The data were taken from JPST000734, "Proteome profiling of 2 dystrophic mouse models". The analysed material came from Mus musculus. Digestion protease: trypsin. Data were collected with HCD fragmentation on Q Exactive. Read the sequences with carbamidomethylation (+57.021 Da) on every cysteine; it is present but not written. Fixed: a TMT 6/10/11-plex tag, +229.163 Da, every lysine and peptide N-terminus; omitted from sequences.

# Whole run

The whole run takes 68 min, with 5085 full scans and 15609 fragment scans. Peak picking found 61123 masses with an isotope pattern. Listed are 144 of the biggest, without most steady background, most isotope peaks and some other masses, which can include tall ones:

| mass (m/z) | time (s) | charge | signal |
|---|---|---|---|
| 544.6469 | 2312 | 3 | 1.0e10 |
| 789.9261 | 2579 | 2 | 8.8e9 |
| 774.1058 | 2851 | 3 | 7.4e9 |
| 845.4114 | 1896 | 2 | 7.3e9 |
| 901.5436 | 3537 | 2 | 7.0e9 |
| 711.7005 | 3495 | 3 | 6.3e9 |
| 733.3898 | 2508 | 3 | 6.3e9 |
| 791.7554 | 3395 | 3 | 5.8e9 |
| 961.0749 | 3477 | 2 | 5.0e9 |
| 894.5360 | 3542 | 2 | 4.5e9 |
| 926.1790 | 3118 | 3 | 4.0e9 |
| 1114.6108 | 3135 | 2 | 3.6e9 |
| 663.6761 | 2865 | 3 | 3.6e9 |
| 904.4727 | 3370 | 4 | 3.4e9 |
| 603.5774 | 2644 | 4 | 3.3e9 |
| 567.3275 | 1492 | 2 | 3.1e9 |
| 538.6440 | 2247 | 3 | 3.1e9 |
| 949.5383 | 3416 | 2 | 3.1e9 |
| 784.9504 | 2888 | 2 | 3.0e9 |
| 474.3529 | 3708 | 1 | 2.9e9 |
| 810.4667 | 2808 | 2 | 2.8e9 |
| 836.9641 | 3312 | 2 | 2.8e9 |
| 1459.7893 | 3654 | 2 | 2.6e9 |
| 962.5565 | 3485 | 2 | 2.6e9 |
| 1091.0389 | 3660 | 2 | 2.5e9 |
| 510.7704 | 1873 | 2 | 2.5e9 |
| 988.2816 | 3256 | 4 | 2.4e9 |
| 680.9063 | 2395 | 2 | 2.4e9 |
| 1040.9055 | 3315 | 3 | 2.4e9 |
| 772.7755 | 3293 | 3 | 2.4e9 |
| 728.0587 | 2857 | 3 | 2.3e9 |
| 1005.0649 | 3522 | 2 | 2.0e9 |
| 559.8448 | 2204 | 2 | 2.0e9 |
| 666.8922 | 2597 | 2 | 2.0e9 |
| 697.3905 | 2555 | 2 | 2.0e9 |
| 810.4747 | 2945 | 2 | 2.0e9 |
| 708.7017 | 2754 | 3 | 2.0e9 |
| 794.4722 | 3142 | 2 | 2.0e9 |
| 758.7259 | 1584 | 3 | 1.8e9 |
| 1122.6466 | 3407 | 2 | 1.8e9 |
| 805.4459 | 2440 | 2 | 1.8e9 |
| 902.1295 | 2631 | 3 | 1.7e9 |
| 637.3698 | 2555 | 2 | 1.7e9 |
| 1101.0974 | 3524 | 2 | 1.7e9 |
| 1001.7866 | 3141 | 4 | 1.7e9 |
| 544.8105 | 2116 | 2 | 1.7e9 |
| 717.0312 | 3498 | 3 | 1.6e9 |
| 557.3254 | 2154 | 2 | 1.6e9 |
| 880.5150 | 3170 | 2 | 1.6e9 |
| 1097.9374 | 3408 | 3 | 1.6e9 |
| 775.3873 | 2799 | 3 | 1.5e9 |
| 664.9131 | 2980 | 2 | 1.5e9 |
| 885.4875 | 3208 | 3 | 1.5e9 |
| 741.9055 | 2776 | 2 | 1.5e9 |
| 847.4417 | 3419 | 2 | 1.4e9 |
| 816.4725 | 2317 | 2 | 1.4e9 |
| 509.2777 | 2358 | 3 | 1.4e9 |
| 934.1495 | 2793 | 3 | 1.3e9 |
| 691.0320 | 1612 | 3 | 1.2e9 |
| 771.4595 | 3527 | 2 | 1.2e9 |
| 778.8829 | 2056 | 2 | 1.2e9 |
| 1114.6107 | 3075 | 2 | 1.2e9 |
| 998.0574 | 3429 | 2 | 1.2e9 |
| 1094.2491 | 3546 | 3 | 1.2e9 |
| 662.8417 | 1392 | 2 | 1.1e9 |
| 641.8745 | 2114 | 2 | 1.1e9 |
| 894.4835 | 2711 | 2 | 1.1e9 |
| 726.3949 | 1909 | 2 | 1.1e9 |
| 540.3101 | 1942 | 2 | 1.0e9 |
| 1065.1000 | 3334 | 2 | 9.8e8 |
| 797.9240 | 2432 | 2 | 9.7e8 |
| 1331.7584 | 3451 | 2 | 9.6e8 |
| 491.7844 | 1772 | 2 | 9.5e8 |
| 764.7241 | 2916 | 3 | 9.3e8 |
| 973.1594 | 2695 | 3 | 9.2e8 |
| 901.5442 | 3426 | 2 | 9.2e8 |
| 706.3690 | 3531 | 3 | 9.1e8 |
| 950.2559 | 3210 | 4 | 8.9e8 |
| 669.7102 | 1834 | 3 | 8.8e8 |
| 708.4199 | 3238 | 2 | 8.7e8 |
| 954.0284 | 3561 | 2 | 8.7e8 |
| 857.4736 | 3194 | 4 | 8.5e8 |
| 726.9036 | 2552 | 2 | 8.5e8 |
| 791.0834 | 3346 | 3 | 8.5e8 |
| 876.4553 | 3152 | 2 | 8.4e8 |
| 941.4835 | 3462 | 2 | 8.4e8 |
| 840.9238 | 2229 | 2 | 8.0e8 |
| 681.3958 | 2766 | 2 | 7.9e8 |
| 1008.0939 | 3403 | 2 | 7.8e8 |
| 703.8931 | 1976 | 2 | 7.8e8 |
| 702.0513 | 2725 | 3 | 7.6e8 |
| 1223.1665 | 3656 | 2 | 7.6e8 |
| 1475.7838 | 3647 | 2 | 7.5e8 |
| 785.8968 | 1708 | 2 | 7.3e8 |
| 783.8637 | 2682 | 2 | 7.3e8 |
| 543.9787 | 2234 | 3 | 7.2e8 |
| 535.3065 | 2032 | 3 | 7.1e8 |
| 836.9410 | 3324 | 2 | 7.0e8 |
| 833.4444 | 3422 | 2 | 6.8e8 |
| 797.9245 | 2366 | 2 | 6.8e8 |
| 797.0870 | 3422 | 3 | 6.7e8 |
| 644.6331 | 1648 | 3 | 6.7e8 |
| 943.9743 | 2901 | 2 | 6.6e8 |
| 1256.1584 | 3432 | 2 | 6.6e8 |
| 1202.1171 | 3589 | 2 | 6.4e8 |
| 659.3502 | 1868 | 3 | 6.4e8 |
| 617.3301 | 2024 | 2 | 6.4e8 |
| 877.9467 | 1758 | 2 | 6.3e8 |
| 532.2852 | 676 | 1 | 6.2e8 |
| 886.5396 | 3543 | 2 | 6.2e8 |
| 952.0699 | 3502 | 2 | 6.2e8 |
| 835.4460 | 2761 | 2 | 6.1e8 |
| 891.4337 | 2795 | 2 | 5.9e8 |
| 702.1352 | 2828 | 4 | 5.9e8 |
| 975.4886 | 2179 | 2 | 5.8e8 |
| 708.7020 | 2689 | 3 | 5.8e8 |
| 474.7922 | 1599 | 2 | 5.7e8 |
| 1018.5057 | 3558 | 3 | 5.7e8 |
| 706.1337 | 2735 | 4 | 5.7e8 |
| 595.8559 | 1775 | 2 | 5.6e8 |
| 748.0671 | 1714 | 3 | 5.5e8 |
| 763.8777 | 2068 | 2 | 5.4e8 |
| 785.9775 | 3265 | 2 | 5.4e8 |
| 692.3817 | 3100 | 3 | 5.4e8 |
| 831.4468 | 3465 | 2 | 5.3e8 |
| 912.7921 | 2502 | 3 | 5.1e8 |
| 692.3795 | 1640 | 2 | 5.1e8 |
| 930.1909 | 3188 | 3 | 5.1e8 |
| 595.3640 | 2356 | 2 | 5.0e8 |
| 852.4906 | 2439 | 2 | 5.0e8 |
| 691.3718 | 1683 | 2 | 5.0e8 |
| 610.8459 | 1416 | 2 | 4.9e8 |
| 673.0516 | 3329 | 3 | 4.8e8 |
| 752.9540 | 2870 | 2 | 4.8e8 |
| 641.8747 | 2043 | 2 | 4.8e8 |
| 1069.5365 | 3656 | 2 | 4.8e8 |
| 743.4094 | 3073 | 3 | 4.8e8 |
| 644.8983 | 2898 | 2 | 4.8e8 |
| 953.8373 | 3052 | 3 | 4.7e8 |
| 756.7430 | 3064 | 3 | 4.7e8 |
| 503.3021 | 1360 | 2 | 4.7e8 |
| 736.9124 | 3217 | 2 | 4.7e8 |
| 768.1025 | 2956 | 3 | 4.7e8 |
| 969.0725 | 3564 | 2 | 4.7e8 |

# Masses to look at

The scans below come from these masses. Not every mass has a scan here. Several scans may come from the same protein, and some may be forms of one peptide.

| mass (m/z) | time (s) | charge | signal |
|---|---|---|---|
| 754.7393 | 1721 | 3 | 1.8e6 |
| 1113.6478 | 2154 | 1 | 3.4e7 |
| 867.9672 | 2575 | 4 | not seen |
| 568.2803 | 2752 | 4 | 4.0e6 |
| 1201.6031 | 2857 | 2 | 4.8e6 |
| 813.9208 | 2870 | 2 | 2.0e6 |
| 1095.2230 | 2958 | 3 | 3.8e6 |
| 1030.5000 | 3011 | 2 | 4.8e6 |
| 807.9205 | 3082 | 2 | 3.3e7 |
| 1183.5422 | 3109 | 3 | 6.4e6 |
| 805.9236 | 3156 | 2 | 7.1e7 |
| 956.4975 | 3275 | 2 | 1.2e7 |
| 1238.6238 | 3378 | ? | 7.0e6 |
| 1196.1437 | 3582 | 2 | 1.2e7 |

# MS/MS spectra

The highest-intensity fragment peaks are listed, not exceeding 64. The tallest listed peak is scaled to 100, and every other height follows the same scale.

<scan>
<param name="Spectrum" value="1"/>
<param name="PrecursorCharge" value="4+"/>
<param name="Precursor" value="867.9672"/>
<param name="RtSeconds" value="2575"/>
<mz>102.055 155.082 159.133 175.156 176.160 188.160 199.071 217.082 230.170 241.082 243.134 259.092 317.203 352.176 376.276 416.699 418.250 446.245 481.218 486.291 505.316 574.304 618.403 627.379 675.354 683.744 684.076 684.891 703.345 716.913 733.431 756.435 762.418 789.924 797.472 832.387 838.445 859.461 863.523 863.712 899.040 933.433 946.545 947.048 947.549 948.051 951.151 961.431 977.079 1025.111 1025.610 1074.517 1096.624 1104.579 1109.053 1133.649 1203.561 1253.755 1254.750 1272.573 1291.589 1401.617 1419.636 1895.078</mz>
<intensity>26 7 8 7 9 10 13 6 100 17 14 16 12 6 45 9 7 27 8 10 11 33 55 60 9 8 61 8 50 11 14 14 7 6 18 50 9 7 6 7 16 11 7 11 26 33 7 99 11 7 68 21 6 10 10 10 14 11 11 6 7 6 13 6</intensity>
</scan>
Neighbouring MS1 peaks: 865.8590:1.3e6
Fragment matches: 376.276 -> y1 +K, 505.316 -> y2 +E, 618.403 -> y3 +L, 733.431 -> y4 +D, 1253.755 -> y6 +YK, 627.379 -> y6++, 684.891 -> y7++ +D, 863.523 -> y8++ +K, 899.040 -> y9++ +A, 977.079 -> y11++ +GV, 1025.610 -> y12++ +P, 684.076 -> y12+++, 1133.649 -> y14++ +SE, 317.203 -> b1 +S, 446.245 -> b2 +E, 574.304 -> b3 +Q, 703.345 -> b4 +E, 832.387 -> b5 +E, 961.431 -> b6 +E, 1074.517 -> b7 +L, 1203.561 -> b8 +E, 1419.636 -> b10 +SE, 951.151 -> b19+++, 1272.573 -> b9-H2O, 1401.617 -> b10-H2O, 418.250 -> a2, 675.354 -> a4, 933.433 -> a6, 863.712 -> parent-NH3++++, 155.082 -> int PG, 199.071 -> int ES-H2O, 217.082 -> int ES, 241.082 -> int EE-H2O, 243.134 -> int EL, 259.092 -> int EE, 797.472 -> int PGVAKD, 102.055 -> immonium E, 230.170 -> tag ion, 1254.750 -> y6 iso1
Likeliest peptide: SEQEEELESEPGVAKDYKDLEK
Reliability: almost certain
Other contenders: -
From: Mitochondrial transcription rescue factor 1 (Mtres1, Q9CQF4)

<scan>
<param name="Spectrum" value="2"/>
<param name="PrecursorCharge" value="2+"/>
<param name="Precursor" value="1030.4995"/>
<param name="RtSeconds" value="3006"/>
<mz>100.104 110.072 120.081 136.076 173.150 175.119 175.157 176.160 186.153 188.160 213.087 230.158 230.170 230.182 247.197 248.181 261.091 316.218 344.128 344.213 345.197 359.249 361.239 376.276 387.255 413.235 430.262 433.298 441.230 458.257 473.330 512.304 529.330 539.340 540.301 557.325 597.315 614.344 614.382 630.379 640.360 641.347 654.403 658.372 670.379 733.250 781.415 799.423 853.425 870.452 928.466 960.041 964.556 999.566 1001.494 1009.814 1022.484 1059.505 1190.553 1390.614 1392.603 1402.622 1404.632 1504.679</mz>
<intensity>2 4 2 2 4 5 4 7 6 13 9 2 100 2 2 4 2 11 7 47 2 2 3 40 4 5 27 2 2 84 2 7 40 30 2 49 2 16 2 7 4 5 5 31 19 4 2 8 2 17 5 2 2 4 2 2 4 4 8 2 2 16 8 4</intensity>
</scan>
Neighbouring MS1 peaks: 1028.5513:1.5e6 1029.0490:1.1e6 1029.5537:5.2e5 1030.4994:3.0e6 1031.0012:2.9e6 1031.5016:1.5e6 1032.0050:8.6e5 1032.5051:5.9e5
Fragment matches: 376.276 -> y1 +K, 539.340 -> y2 +Y, 670.379 -> y3 +M, 799.423 -> y4 +E, 928.466 -> y5 +E, 1059.505 -> y6 +M, 1190.553 -> y7 +M, 1402.622 -> y9 +PD, 344.213 -> b1 +N, 458.257 -> b2 +N, 557.325 -> b3 +V, 658.372 -> b4 +T, 870.452 -> b6 +PD, 1001.494 -> b7 +M, 1390.614 -> b10 +MEE, 359.249 -> y1-NH3, 781.415 -> y4-H2O, 441.230 -> b2-NH3, 540.301 -> b3-NH3, 640.360 -> b4-H2O, 641.347 -> b4-NH3, 853.425 -> b6-NH3, 316.218 -> a1, 430.262 -> a2, 529.330 -> a3, 630.379 -> a4, 213.087 -> int PD, 261.091 -> int ME, 344.128 -> int PDM, 733.250 -> int PDMMEE, 136.076 -> immonium Y, 230.170 -> tag ion
Likeliest peptide: NNVTPDMMEEMYK
Reliability: almost certain
Other contenders: -
From: Large ribosomal subunit protein uL18 (Rpl5, P47962)

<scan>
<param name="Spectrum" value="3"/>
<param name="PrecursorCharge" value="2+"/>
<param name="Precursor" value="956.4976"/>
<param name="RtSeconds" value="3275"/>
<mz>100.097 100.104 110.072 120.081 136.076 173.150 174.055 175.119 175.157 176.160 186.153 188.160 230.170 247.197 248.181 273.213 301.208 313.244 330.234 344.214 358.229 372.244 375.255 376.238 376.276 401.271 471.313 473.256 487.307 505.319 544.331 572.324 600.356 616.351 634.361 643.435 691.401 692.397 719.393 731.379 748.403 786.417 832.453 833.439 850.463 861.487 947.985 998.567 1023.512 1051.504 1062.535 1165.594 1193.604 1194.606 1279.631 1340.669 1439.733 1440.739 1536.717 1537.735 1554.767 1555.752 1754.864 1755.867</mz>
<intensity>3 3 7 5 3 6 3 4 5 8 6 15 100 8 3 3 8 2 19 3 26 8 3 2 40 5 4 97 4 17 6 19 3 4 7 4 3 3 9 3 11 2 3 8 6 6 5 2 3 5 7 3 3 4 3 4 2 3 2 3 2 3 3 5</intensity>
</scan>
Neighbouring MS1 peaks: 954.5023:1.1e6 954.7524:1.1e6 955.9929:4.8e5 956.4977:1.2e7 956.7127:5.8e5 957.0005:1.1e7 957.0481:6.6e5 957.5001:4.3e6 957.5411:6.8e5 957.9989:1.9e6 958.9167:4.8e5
Fragment matches: 376.276 -> y1 +K, 505.319 -> y2 +E, 634.361 -> y3 +E, 748.403 -> y4 +N, 861.487 -> y5 +L, 1193.604 -> y7 +NW(+31.99), 1340.669 -> y8 +F, 1439.733 -> y9 +V, 1554.767 -> y10 +D, 358.229 -> b1 +Q, 473.256 -> b2 +D, 572.324 -> b3 +V, 719.393 -> b4 +F, 833.439 -> b5 +N, 1051.504 -> b6 +W(+31.99), 1536.717 -> b10, 487.307 -> y2-H2O, 616.351 -> y3-H2O, 731.379 -> y4-NH3, 1062.535 -> y6-NH3, 1537.735 -> y10-NH3, 330.234 -> a1, 544.331 -> a3, 691.401 -> a4, 1023.512 -> a6, 947.985 -> parent-NH3++, 120.081 -> immonium F, 230.170 -> tag ion, 1194.606 -> y7 iso1, 1440.739 -> y9 iso1
Likeliest peptide: QDVFNW(+31.99)LNEEK
Reliability: highly likely
Other contenders: -
From: Serine/threonine-protein phosphatase 6 regulatory subunit 1 (Ppp6r1, Q7TSI3)

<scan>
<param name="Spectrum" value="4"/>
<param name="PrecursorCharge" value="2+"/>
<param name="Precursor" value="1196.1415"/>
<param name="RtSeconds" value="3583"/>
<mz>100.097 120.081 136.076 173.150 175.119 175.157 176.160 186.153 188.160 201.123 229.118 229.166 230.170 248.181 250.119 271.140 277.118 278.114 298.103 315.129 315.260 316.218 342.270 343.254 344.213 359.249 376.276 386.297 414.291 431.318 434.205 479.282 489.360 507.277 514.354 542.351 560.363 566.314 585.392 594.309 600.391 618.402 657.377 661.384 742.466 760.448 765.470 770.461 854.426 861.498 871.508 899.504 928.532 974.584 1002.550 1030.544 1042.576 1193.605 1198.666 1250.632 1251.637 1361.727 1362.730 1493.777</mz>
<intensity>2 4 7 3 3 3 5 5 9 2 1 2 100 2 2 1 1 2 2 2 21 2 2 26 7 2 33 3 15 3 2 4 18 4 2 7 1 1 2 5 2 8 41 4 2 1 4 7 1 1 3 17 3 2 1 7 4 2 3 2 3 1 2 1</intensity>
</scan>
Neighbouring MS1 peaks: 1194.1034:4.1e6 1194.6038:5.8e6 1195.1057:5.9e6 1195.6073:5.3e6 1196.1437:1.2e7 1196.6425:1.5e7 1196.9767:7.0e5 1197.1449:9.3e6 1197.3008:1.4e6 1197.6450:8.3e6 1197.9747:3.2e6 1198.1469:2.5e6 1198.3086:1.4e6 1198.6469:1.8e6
Fragment matches: 376.276 -> y1 +K, 489.360 -> y2 +I, 618.402 -> y3 +E, 765.470 -> y4 +F, 928.532 -> y5 +Y, 1042.576 -> y6 +N, 1198.666 -> y8 +GV, 1361.727 -> y9 +Y, 343.254 -> b1 +I, 414.291 -> b2 +A, 542.351 -> b3 +Q, 657.377 -> b4 +D, 770.461 -> b5 +L, 899.504 -> b6 +E, 1030.544 -> b7 +M, 1193.605 -> b8 +Y, 1250.632 -> b9 +G, 359.249 -> y1-NH3, 600.391 -> y3-H2O, 315.260 -> a1, 386.297 -> a2, 514.354 -> a3, 742.466 -> a5, 871.508 -> a6, 1002.550 -> a7, 201.123 -> int DL-CO, 229.118 -> int DL, 250.119 -> int NY-CO, 271.140 -> int GVN, 277.118 -> int FE, 278.114 -> int NY, 315.129 -> int AQD, 434.205 -> int YGVN, 120.081 -> immonium F, 136.076 -> immonium Y, 230.170 -> tag ion, 1251.637 -> b9 iso1, 1362.730 -> y9 iso1
Likeliest peptide: IAQDLEMYGVNYFEIK
Reliability: almost certain
Other contenders: -
From: Radixin (Rdx, P26043)

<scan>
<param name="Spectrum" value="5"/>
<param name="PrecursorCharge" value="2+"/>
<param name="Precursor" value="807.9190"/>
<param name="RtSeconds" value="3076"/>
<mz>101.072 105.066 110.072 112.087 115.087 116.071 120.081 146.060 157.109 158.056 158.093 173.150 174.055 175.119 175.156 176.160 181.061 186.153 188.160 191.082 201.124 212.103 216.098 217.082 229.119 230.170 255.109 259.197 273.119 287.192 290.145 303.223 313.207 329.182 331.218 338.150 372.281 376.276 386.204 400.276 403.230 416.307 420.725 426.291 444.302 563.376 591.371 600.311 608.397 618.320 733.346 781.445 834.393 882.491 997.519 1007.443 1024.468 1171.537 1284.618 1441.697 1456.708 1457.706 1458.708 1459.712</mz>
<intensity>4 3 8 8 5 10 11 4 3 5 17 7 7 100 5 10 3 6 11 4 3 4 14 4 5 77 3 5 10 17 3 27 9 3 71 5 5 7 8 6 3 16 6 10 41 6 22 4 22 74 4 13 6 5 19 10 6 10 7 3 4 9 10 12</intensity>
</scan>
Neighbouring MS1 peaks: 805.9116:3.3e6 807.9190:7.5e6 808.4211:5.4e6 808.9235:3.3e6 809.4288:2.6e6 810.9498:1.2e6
Fragment matches: 175.119 -> y1 +R, 290.145 -> y2 +D, 403.230 -> y3 +L, 618.320 -> y5 +SQ, 733.346 -> y6 +D, 834.393 -> y7 +T, 1024.468 -> y8 +W(+3.99), 1171.537 -> y9 +F, 1284.618 -> y10 +I, 331.218 -> b1 +T, 444.302 -> b2 +I, 591.371 -> b3 +F, 781.445 -> b4 +W(+3.99), 882.491 -> b5 +T, 997.519 -> b6 +D, 157.109 -> y1-H2O, 158.093 -> y1-NH3, 273.119 -> y2-NH3, 386.204 -> y3-NH3, 600.311 -> y5-H2O, 1007.443 -> y8-NH3, 426.291 -> b2-H2O, 303.223 -> a1, 416.307 -> a2, 563.376 -> a3, 201.124 -> int LD-CO, 216.098 -> int SQ, 217.082 -> int TD, 229.119 -> int LD, 329.182 -> int SQL, 338.150 -> int FW(+3.99), 101.072 -> immonium Q, 112.087 -> immonium R-NH3, 120.081 -> immonium F, 230.170 -> tag ion
Likeliest peptide: TIFW(+3.99)TDSQLDR
Reliability: highly likely
Other contenders: -
From: Nidogen-1 (Nid1, P10493)

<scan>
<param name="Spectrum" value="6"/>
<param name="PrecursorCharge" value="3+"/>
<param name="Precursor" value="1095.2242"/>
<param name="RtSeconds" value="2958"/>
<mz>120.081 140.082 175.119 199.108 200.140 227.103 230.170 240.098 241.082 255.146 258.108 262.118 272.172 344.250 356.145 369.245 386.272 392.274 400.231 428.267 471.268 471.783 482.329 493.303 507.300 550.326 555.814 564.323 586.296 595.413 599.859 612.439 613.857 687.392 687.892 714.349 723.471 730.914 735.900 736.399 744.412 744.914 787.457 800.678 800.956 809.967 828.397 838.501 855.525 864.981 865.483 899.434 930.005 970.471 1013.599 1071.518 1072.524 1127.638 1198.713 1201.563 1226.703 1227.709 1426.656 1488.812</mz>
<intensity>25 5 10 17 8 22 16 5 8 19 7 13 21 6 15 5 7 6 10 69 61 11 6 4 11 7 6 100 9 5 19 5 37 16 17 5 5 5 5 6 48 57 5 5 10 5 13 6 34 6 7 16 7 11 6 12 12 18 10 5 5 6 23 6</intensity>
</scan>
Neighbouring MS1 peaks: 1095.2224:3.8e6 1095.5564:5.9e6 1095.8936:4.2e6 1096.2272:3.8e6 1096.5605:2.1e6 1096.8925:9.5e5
Fragment matches: 175.119 -> y1 +R, 272.172 -> y2 +P, 400.231 -> y4 +GA, 471.268 -> y5 +A, 586.296 -> y6 +D, 714.349 -> y7 +Q, 828.397 -> y8 +N, 899.434 -> y9 +A, 970.471 -> y10 +A, 1071.518 -> y11 +T, 1426.656 -> y14 +PEE, 386.272 -> b1 +R, 612.439 -> b3 +LL, 855.525 -> b6 +GAD, 428.267 -> b6++, 471.783 -> b7++ +S, 1013.599 -> b8 +A, 507.300 -> b8++, 1127.638 -> b9 +N, 564.323 -> b9++, 1226.703 -> b10 +V, 613.857 -> b10++, 687.392 -> b11++ +F, 744.412 -> b12++ +N, 800.956 -> b13++ +I, 864.981 -> b14++ +Q, 255.146 -> y2-NH3, 482.329 -> b2-NH3, 595.413 -> b3-NH3, 723.471 -> b5-NH3, 838.501 -> b6-NH3, 555.814 -> b9-NH3++, 735.900 -> b12-NH3++, 1198.713 -> a10, 199.108 -> int EP-CO, 227.103 -> int EP, 240.098 -> int QE-H2O, 258.108 -> int QE, 262.118 -> int FN, 356.145 -> int EPE, 120.081 -> immonium F, 230.170 -> tag ion, 687.892 -> b11++ iso1, 736.399 -> b12-NH3++ iso1, 744.914 -> b12++ iso1, 865.483 -> b14++ iso1, 1072.524 -> y11 iso1, 1227.709 -> b10 iso1
Likeliest peptide: RLLGADSANVFNIQEPEETAANQDAGAPR
Reliability: almost certain
Other contenders: -
From: Palladin (Palld, Q9ET54)

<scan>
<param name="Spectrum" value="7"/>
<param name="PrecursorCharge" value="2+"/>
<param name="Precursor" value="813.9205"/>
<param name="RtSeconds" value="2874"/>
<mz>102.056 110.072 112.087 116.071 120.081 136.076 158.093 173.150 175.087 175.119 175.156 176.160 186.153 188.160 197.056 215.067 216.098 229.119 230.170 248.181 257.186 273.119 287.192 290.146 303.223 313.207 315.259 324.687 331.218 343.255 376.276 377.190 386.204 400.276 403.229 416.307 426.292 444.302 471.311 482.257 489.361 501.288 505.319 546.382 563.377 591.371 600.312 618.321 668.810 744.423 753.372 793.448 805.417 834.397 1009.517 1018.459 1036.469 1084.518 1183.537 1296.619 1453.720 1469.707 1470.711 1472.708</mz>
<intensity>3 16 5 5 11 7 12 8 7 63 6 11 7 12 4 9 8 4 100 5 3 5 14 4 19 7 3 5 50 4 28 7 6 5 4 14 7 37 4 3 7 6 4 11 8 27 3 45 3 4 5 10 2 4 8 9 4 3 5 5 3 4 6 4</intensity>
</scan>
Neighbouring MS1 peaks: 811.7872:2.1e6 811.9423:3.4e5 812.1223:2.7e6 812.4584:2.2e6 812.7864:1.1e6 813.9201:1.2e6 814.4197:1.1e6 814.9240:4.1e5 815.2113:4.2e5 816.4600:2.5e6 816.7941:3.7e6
Against scan 5, this peptide measures about 12.00 Da heavier. Shared peaks include that scan's b1, b2, b3, y1, y2, y3, y5 and y7. Shifted by that mass: scan 5's b4 to 793.448, b6 to 1009.517, y8 to 1036.469, y9 to 1183.537, y10 to 1296.619.
Fragment matches: 175.119 -> y1 +R, 290.146 -> y2 +D, 403.229 -> y3 +L, 618.321 -> y5 +SQ, 834.397 -> y7 +TD, 1036.469 -> y8 +W(+15.99), 1183.537 -> y9 +F, 1296.619 -> y10 +I, 331.218 -> b1 +T, 444.302 -> b2 +I, 591.371 -> b3 +F, 793.448 -> b4 +W(+15.99), 1009.517 -> b6 +TD, 158.093 -> y1-NH3, 273.119 -> y2-NH3, 386.204 -> y3-NH3, 600.312 -> y5-H2O, 1018.459 -> y8-H2O, 426.292 -> b2-H2O, 303.223 -> a1, 416.307 -> a2, 563.377 -> a3, 216.098 -> int SQ, 229.119 -> int LD, 112.087 -> immonium R-NH3, 120.081 -> immonium F, 230.170 -> tag ion
Likeliest peptide: TIFW(+15.99)TDSQLDR
Reliability: highly likely
Other contenders: -
From: Nidogen-1 (Nid1, P10493)

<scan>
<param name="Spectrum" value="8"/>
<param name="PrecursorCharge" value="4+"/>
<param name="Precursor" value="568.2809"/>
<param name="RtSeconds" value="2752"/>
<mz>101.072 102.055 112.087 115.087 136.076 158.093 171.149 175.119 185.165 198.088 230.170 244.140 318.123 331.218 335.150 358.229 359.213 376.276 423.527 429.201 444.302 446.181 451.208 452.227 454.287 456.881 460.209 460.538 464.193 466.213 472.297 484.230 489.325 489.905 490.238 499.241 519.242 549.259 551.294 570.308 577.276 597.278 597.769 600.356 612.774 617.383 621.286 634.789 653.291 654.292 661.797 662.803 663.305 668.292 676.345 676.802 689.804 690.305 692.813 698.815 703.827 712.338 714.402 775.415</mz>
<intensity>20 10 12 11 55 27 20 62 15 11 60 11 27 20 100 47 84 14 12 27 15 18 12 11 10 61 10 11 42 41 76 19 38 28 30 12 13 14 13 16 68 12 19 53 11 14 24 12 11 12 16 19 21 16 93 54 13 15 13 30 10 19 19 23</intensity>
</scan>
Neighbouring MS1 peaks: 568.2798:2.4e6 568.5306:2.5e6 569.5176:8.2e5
Fragment matches: 175.119 -> y1 +R, 335.150 -> y2 +C, 464.193 -> y3 +E, 577.276 -> y4 +L, 676.345 -> y5 +V, 775.415 -> y6 +V, 692.813 -> y12++, 359.213 -> b1 +E, 472.297 -> b2 +L, 600.356 -> b3 +Q, 714.402 -> b4 +N, 158.093 -> y1-NH3, 318.123 -> y2-NH3, 446.181 -> y3-H2O, 454.287 -> b2-H2O, 331.218 -> a1, 444.302 -> a2, 101.072 -> immonium Q, 102.055 -> immonium E, 112.087 -> immonium R-NH3, 230.170 -> tag ion
Likeliest peptide: ELQNTAASEGQVVVLECR plus a calcium ion in place of two protons (+37.947 Da), site not determined
Reliability: highly likely
Other contenders: -
From: Palladin (Palld, Q9ET54)

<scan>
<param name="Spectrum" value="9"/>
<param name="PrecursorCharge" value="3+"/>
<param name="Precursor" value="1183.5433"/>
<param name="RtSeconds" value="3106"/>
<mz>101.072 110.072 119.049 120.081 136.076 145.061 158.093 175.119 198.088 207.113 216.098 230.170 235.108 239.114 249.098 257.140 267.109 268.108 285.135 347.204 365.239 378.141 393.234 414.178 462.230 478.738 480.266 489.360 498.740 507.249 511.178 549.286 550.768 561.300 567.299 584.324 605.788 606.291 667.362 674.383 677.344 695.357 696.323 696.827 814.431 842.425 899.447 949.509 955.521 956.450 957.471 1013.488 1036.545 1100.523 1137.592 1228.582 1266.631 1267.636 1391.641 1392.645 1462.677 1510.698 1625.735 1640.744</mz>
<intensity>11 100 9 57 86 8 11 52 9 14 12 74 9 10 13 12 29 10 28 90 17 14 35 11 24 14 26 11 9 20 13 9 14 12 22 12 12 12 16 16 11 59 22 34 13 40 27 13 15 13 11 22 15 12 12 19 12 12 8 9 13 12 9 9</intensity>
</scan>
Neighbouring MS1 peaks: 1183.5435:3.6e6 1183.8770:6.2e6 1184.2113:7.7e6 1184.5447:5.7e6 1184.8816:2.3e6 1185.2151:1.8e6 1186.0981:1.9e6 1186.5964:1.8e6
Fragment matches: 175.119 -> y1 +R, 347.204 -> y3 +TA, 462.230 -> y4 +D, 561.300 -> y5 +V, 674.383 -> y6 +L, 949.509 -> y8 +FQ, 1036.545 -> y9 +S, 1137.592 -> y10 +T, 1266.631 -> y11 +E, 1510.698 -> y13 +ED, 393.234 -> b1 +Y, 480.266 -> b2 +S, 567.299 -> b3 +S, 695.357 -> b4 +Q, 842.425 -> b5 +F, 899.447 -> b6 +G, 1013.488 -> b8 +GG, 1100.523 -> b9 +S, 1228.582 -> b10 +Q, 1391.641 -> b11 +Y, 1462.677 -> b12 +A, 1625.735 -> b13 +Y, 158.093 -> y1-NH3, 549.286 -> b3-H2O, 677.344 -> b4-H2O, 365.239 -> a1, 667.362 -> a4, 814.431 -> a5, 145.061 -> int GS, 198.088 -> int SQ-H2O, 207.113 -> int YA-CO, 216.098 -> int SQ, 235.108 -> int YA, 239.114 -> int HE-CO, 249.098 -> int HE-H2O, 257.140 -> int FH-CO, 267.109 -> int HE, 285.135 -> int FH, 414.178 -> int FHE, 511.178 -> int HEED, 101.072 -> immonium Q, 110.072 -> immonium H, 120.081 -> immonium F, 136.076 -> immonium Y, 230.170 -> tag ion, 1267.636 -> y11 iso1, 1392.645 -> b11 iso1
Likeliest peptide: YSSQFGGGSQYAYFHEEDETSFQLVDTAR
Reliability: almost certain
Other contenders: -
From: Eukaryotic translation initiation factor 3 subunit D (Eif3d, O70194)

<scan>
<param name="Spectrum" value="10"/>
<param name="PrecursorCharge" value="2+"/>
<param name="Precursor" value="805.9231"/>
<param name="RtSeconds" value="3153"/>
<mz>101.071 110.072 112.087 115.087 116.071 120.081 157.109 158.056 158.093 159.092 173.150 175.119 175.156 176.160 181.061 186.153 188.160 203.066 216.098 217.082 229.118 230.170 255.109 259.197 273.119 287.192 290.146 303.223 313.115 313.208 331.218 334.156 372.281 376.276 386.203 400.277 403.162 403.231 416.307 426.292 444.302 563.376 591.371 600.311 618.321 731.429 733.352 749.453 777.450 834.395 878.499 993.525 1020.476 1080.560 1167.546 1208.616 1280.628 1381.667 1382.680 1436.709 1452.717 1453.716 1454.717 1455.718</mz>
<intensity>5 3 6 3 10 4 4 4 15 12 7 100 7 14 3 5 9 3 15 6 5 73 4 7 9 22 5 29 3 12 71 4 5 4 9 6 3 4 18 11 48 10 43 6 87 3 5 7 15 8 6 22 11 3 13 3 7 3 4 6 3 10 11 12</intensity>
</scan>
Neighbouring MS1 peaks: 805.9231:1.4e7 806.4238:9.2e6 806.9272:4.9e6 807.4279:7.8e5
Relative to scan 5, this peptide measures about 3.99 Da lighter. Recurring here: scan 5's b2, b3, y1, y2, y3, y5, y6 and y7. Moved by the same mass: scan 5's b4 to 777.450, b5 to 878.499, b6 to 993.525, y8 to 1020.476, y9 to 1167.546.
Fragment matches: 175.119 -> y1 +R, 290.146 -> y2 +D, 403.231 -> y3 +L, 618.321 -> y5 +SQ, 733.352 -> y6 +D, 834.395 -> y7 +T, 1020.476 -> y8 +W, 1167.546 -> y9 +F, 1280.628 -> y10 +I, 331.218 -> b1 +T, 444.302 -> b2 +I, 591.371 -> b3 +F, 777.450 -> b4 +W, 878.499 -> b5 +T, 993.525 -> b6 +D, 1080.560 -> b7 +S, 1208.616 -> b8 +Q, 157.109 -> y1-H2O, 158.093 -> y1-NH3, 273.119 -> y2-NH3, 386.203 -> y3-NH3, 600.311 -> y5-H2O, 426.292 -> b2-H2O, 303.223 -> a1, 416.307 -> a2, 563.376 -> a3, 749.453 -> a4, 203.066 -> int DS, 216.098 -> int SQ, 217.082 -> int TD, 229.118 -> int LD, 334.156 -> int FW, 403.162 -> int WTD, 101.071 -> immonium Q, 112.087 -> immonium R-NH3, 120.081 -> immonium F, 159.092 -> immonium W, 230.170 -> tag ion
Likeliest peptide: TIFWTDSQLDR
Reliability: almost certain
Other contenders: -
From: Nidogen-1 (Nid1, P10493)

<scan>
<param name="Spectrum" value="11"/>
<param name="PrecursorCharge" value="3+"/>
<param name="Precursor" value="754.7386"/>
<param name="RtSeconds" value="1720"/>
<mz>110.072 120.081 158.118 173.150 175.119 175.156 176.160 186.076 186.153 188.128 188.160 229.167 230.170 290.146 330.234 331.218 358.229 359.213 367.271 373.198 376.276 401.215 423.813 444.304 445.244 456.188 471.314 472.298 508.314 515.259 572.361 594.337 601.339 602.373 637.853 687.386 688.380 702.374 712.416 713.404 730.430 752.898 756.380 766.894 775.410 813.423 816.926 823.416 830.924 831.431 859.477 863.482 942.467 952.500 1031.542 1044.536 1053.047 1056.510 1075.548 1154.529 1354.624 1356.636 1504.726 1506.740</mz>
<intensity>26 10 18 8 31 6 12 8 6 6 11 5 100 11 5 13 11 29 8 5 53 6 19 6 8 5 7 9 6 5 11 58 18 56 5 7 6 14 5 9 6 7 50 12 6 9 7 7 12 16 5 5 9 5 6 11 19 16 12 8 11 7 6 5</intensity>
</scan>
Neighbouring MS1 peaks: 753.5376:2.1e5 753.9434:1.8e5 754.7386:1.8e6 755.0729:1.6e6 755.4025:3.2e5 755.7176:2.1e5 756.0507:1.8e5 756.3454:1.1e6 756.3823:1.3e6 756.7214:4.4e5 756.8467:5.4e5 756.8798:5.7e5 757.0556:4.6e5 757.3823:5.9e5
Fragment matches: 376.276 -> y1 +K, 602.373 -> y3 +PE, 730.430 -> y4 +Q, 859.477 -> y5 +E, 1075.548 -> y7 +SE, 952.500 -> y13++, 359.213 -> b1 +E, 472.298 -> b2 +L, 601.339 -> b3 +E, 508.314 -> b5++ +GK, 594.337 -> b7++ +GD, 637.853 -> b8++ +S, 702.374 -> b9++ +E, 766.894 -> b10++ +E, 830.924 -> b11++ +Q, 712.416 -> y4-H2O, 713.404 -> y4-NH3, 331.218 -> a1, 444.304 -> a2, 230.170 -> tag ion, 831.431 -> b11++ iso1
Likeliest peptide: ELEGKGDSEEQPEK
Reliability: almost certain
Other contenders: -
From: AT-rich interactive domain-containing protein 1B (Arid1b, E9Q4N7)

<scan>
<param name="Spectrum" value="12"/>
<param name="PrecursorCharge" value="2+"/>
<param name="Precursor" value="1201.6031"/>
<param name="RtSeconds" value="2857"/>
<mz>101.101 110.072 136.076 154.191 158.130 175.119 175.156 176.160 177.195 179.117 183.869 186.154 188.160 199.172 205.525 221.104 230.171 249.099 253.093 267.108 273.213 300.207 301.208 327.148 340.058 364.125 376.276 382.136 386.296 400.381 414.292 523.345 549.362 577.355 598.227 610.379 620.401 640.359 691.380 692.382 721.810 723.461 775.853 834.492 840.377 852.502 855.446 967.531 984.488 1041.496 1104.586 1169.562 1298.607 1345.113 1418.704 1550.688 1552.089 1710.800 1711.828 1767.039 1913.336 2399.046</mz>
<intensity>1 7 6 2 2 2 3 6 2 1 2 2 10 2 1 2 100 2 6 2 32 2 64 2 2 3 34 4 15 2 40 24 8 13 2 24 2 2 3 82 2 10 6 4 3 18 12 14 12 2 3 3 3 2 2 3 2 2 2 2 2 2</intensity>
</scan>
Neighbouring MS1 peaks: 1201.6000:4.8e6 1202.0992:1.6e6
Fragment matches: 376.276 -> y1 +K, 523.345 -> y2 +F, 610.379 -> y3 +S, 723.461 -> y4 +L, 852.502 -> y5 +E, 967.531 -> y6 +D, 1104.586 -> y7 +H, 1418.704 -> y10 +GQE, 301.208 -> b1 +A, 414.292 -> b2 +L, 577.355 -> b3 +Y, 692.382 -> b4 +D, 855.446 -> b5 +Y, 984.488 -> b6 +E, 1169.562 -> b8 +GQ, 1298.607 -> b9 +E, 1550.688 -> b11 +HD, 775.853 -> b11++, 840.377 -> b12++ +E, 834.492 -> y5-H2O, 273.213 -> a1, 386.296 -> a2, 549.362 -> a3, 249.099 -> int EH-H2O, 253.093 -> int HD, 267.108 -> int EH, 364.125 -> int EHD-H2O, 382.136 -> int EHD, 110.072 -> immonium H, 136.076 -> immonium Y, 230.171 -> tag ion
Likeliest peptide: ALYDYEGQEHDELSFK
Reliability: almost certain
Other contenders: -
From: Protein kinase C and casein kinase substrate in neurons protein 2 (Pacsin2, Q9WVE8)

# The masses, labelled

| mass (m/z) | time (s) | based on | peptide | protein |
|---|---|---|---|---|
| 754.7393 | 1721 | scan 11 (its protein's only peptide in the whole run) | ELEGKGDSEEQPEK | Arid1b (rests on one peptide) |
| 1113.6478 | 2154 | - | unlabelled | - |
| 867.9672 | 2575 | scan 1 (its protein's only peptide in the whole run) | SEQEEELESEPGVAKDYKDLEK | Mtres1 (rests on one peptide) |
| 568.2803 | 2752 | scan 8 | ELQNTAASEGQVVVLECR, carrying a calcium ion in place of two protons (+37.947 Da) at an undetermined site | Palld |
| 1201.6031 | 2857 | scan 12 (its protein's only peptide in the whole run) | ALYDYEGQEHDELSFK | Pacsin2 (rests on one peptide) |
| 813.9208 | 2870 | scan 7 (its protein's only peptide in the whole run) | TIFW(+15.99)TDSQLDR | Nid1 (rests on one peptide) |
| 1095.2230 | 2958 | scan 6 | RLLGADSANVFNIQEPEETAANQDAGAPR | Palld |
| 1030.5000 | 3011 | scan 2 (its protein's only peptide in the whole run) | NNVTPDMMEEMYK | Rpl5 (rests on one peptide) |
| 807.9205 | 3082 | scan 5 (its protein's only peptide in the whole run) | TIFW(+3.99)TDSQLDR | Nid1 (rests on one peptide) |
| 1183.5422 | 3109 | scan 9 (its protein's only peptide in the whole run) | YSSQFGGGSQYAYFHEEDETSFQLVDTAR | Eif3d (rests on one peptide) |
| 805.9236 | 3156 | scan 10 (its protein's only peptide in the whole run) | TIFWTDSQLDR | Nid1 (rests on one peptide) |
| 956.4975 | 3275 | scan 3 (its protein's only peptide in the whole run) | QDVFNW(+31.99)LNEEK | Ppp6r1 (rests on one peptide) |
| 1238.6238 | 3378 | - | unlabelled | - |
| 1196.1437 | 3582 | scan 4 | IAQDLEMYGVNYFEIK | Rdx |

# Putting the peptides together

- Scans 6 and 8: 2 peptides of Palladin (Palld, Q9ET54). These scans cover residues 453-470 and 943-971 of its 1408 residues.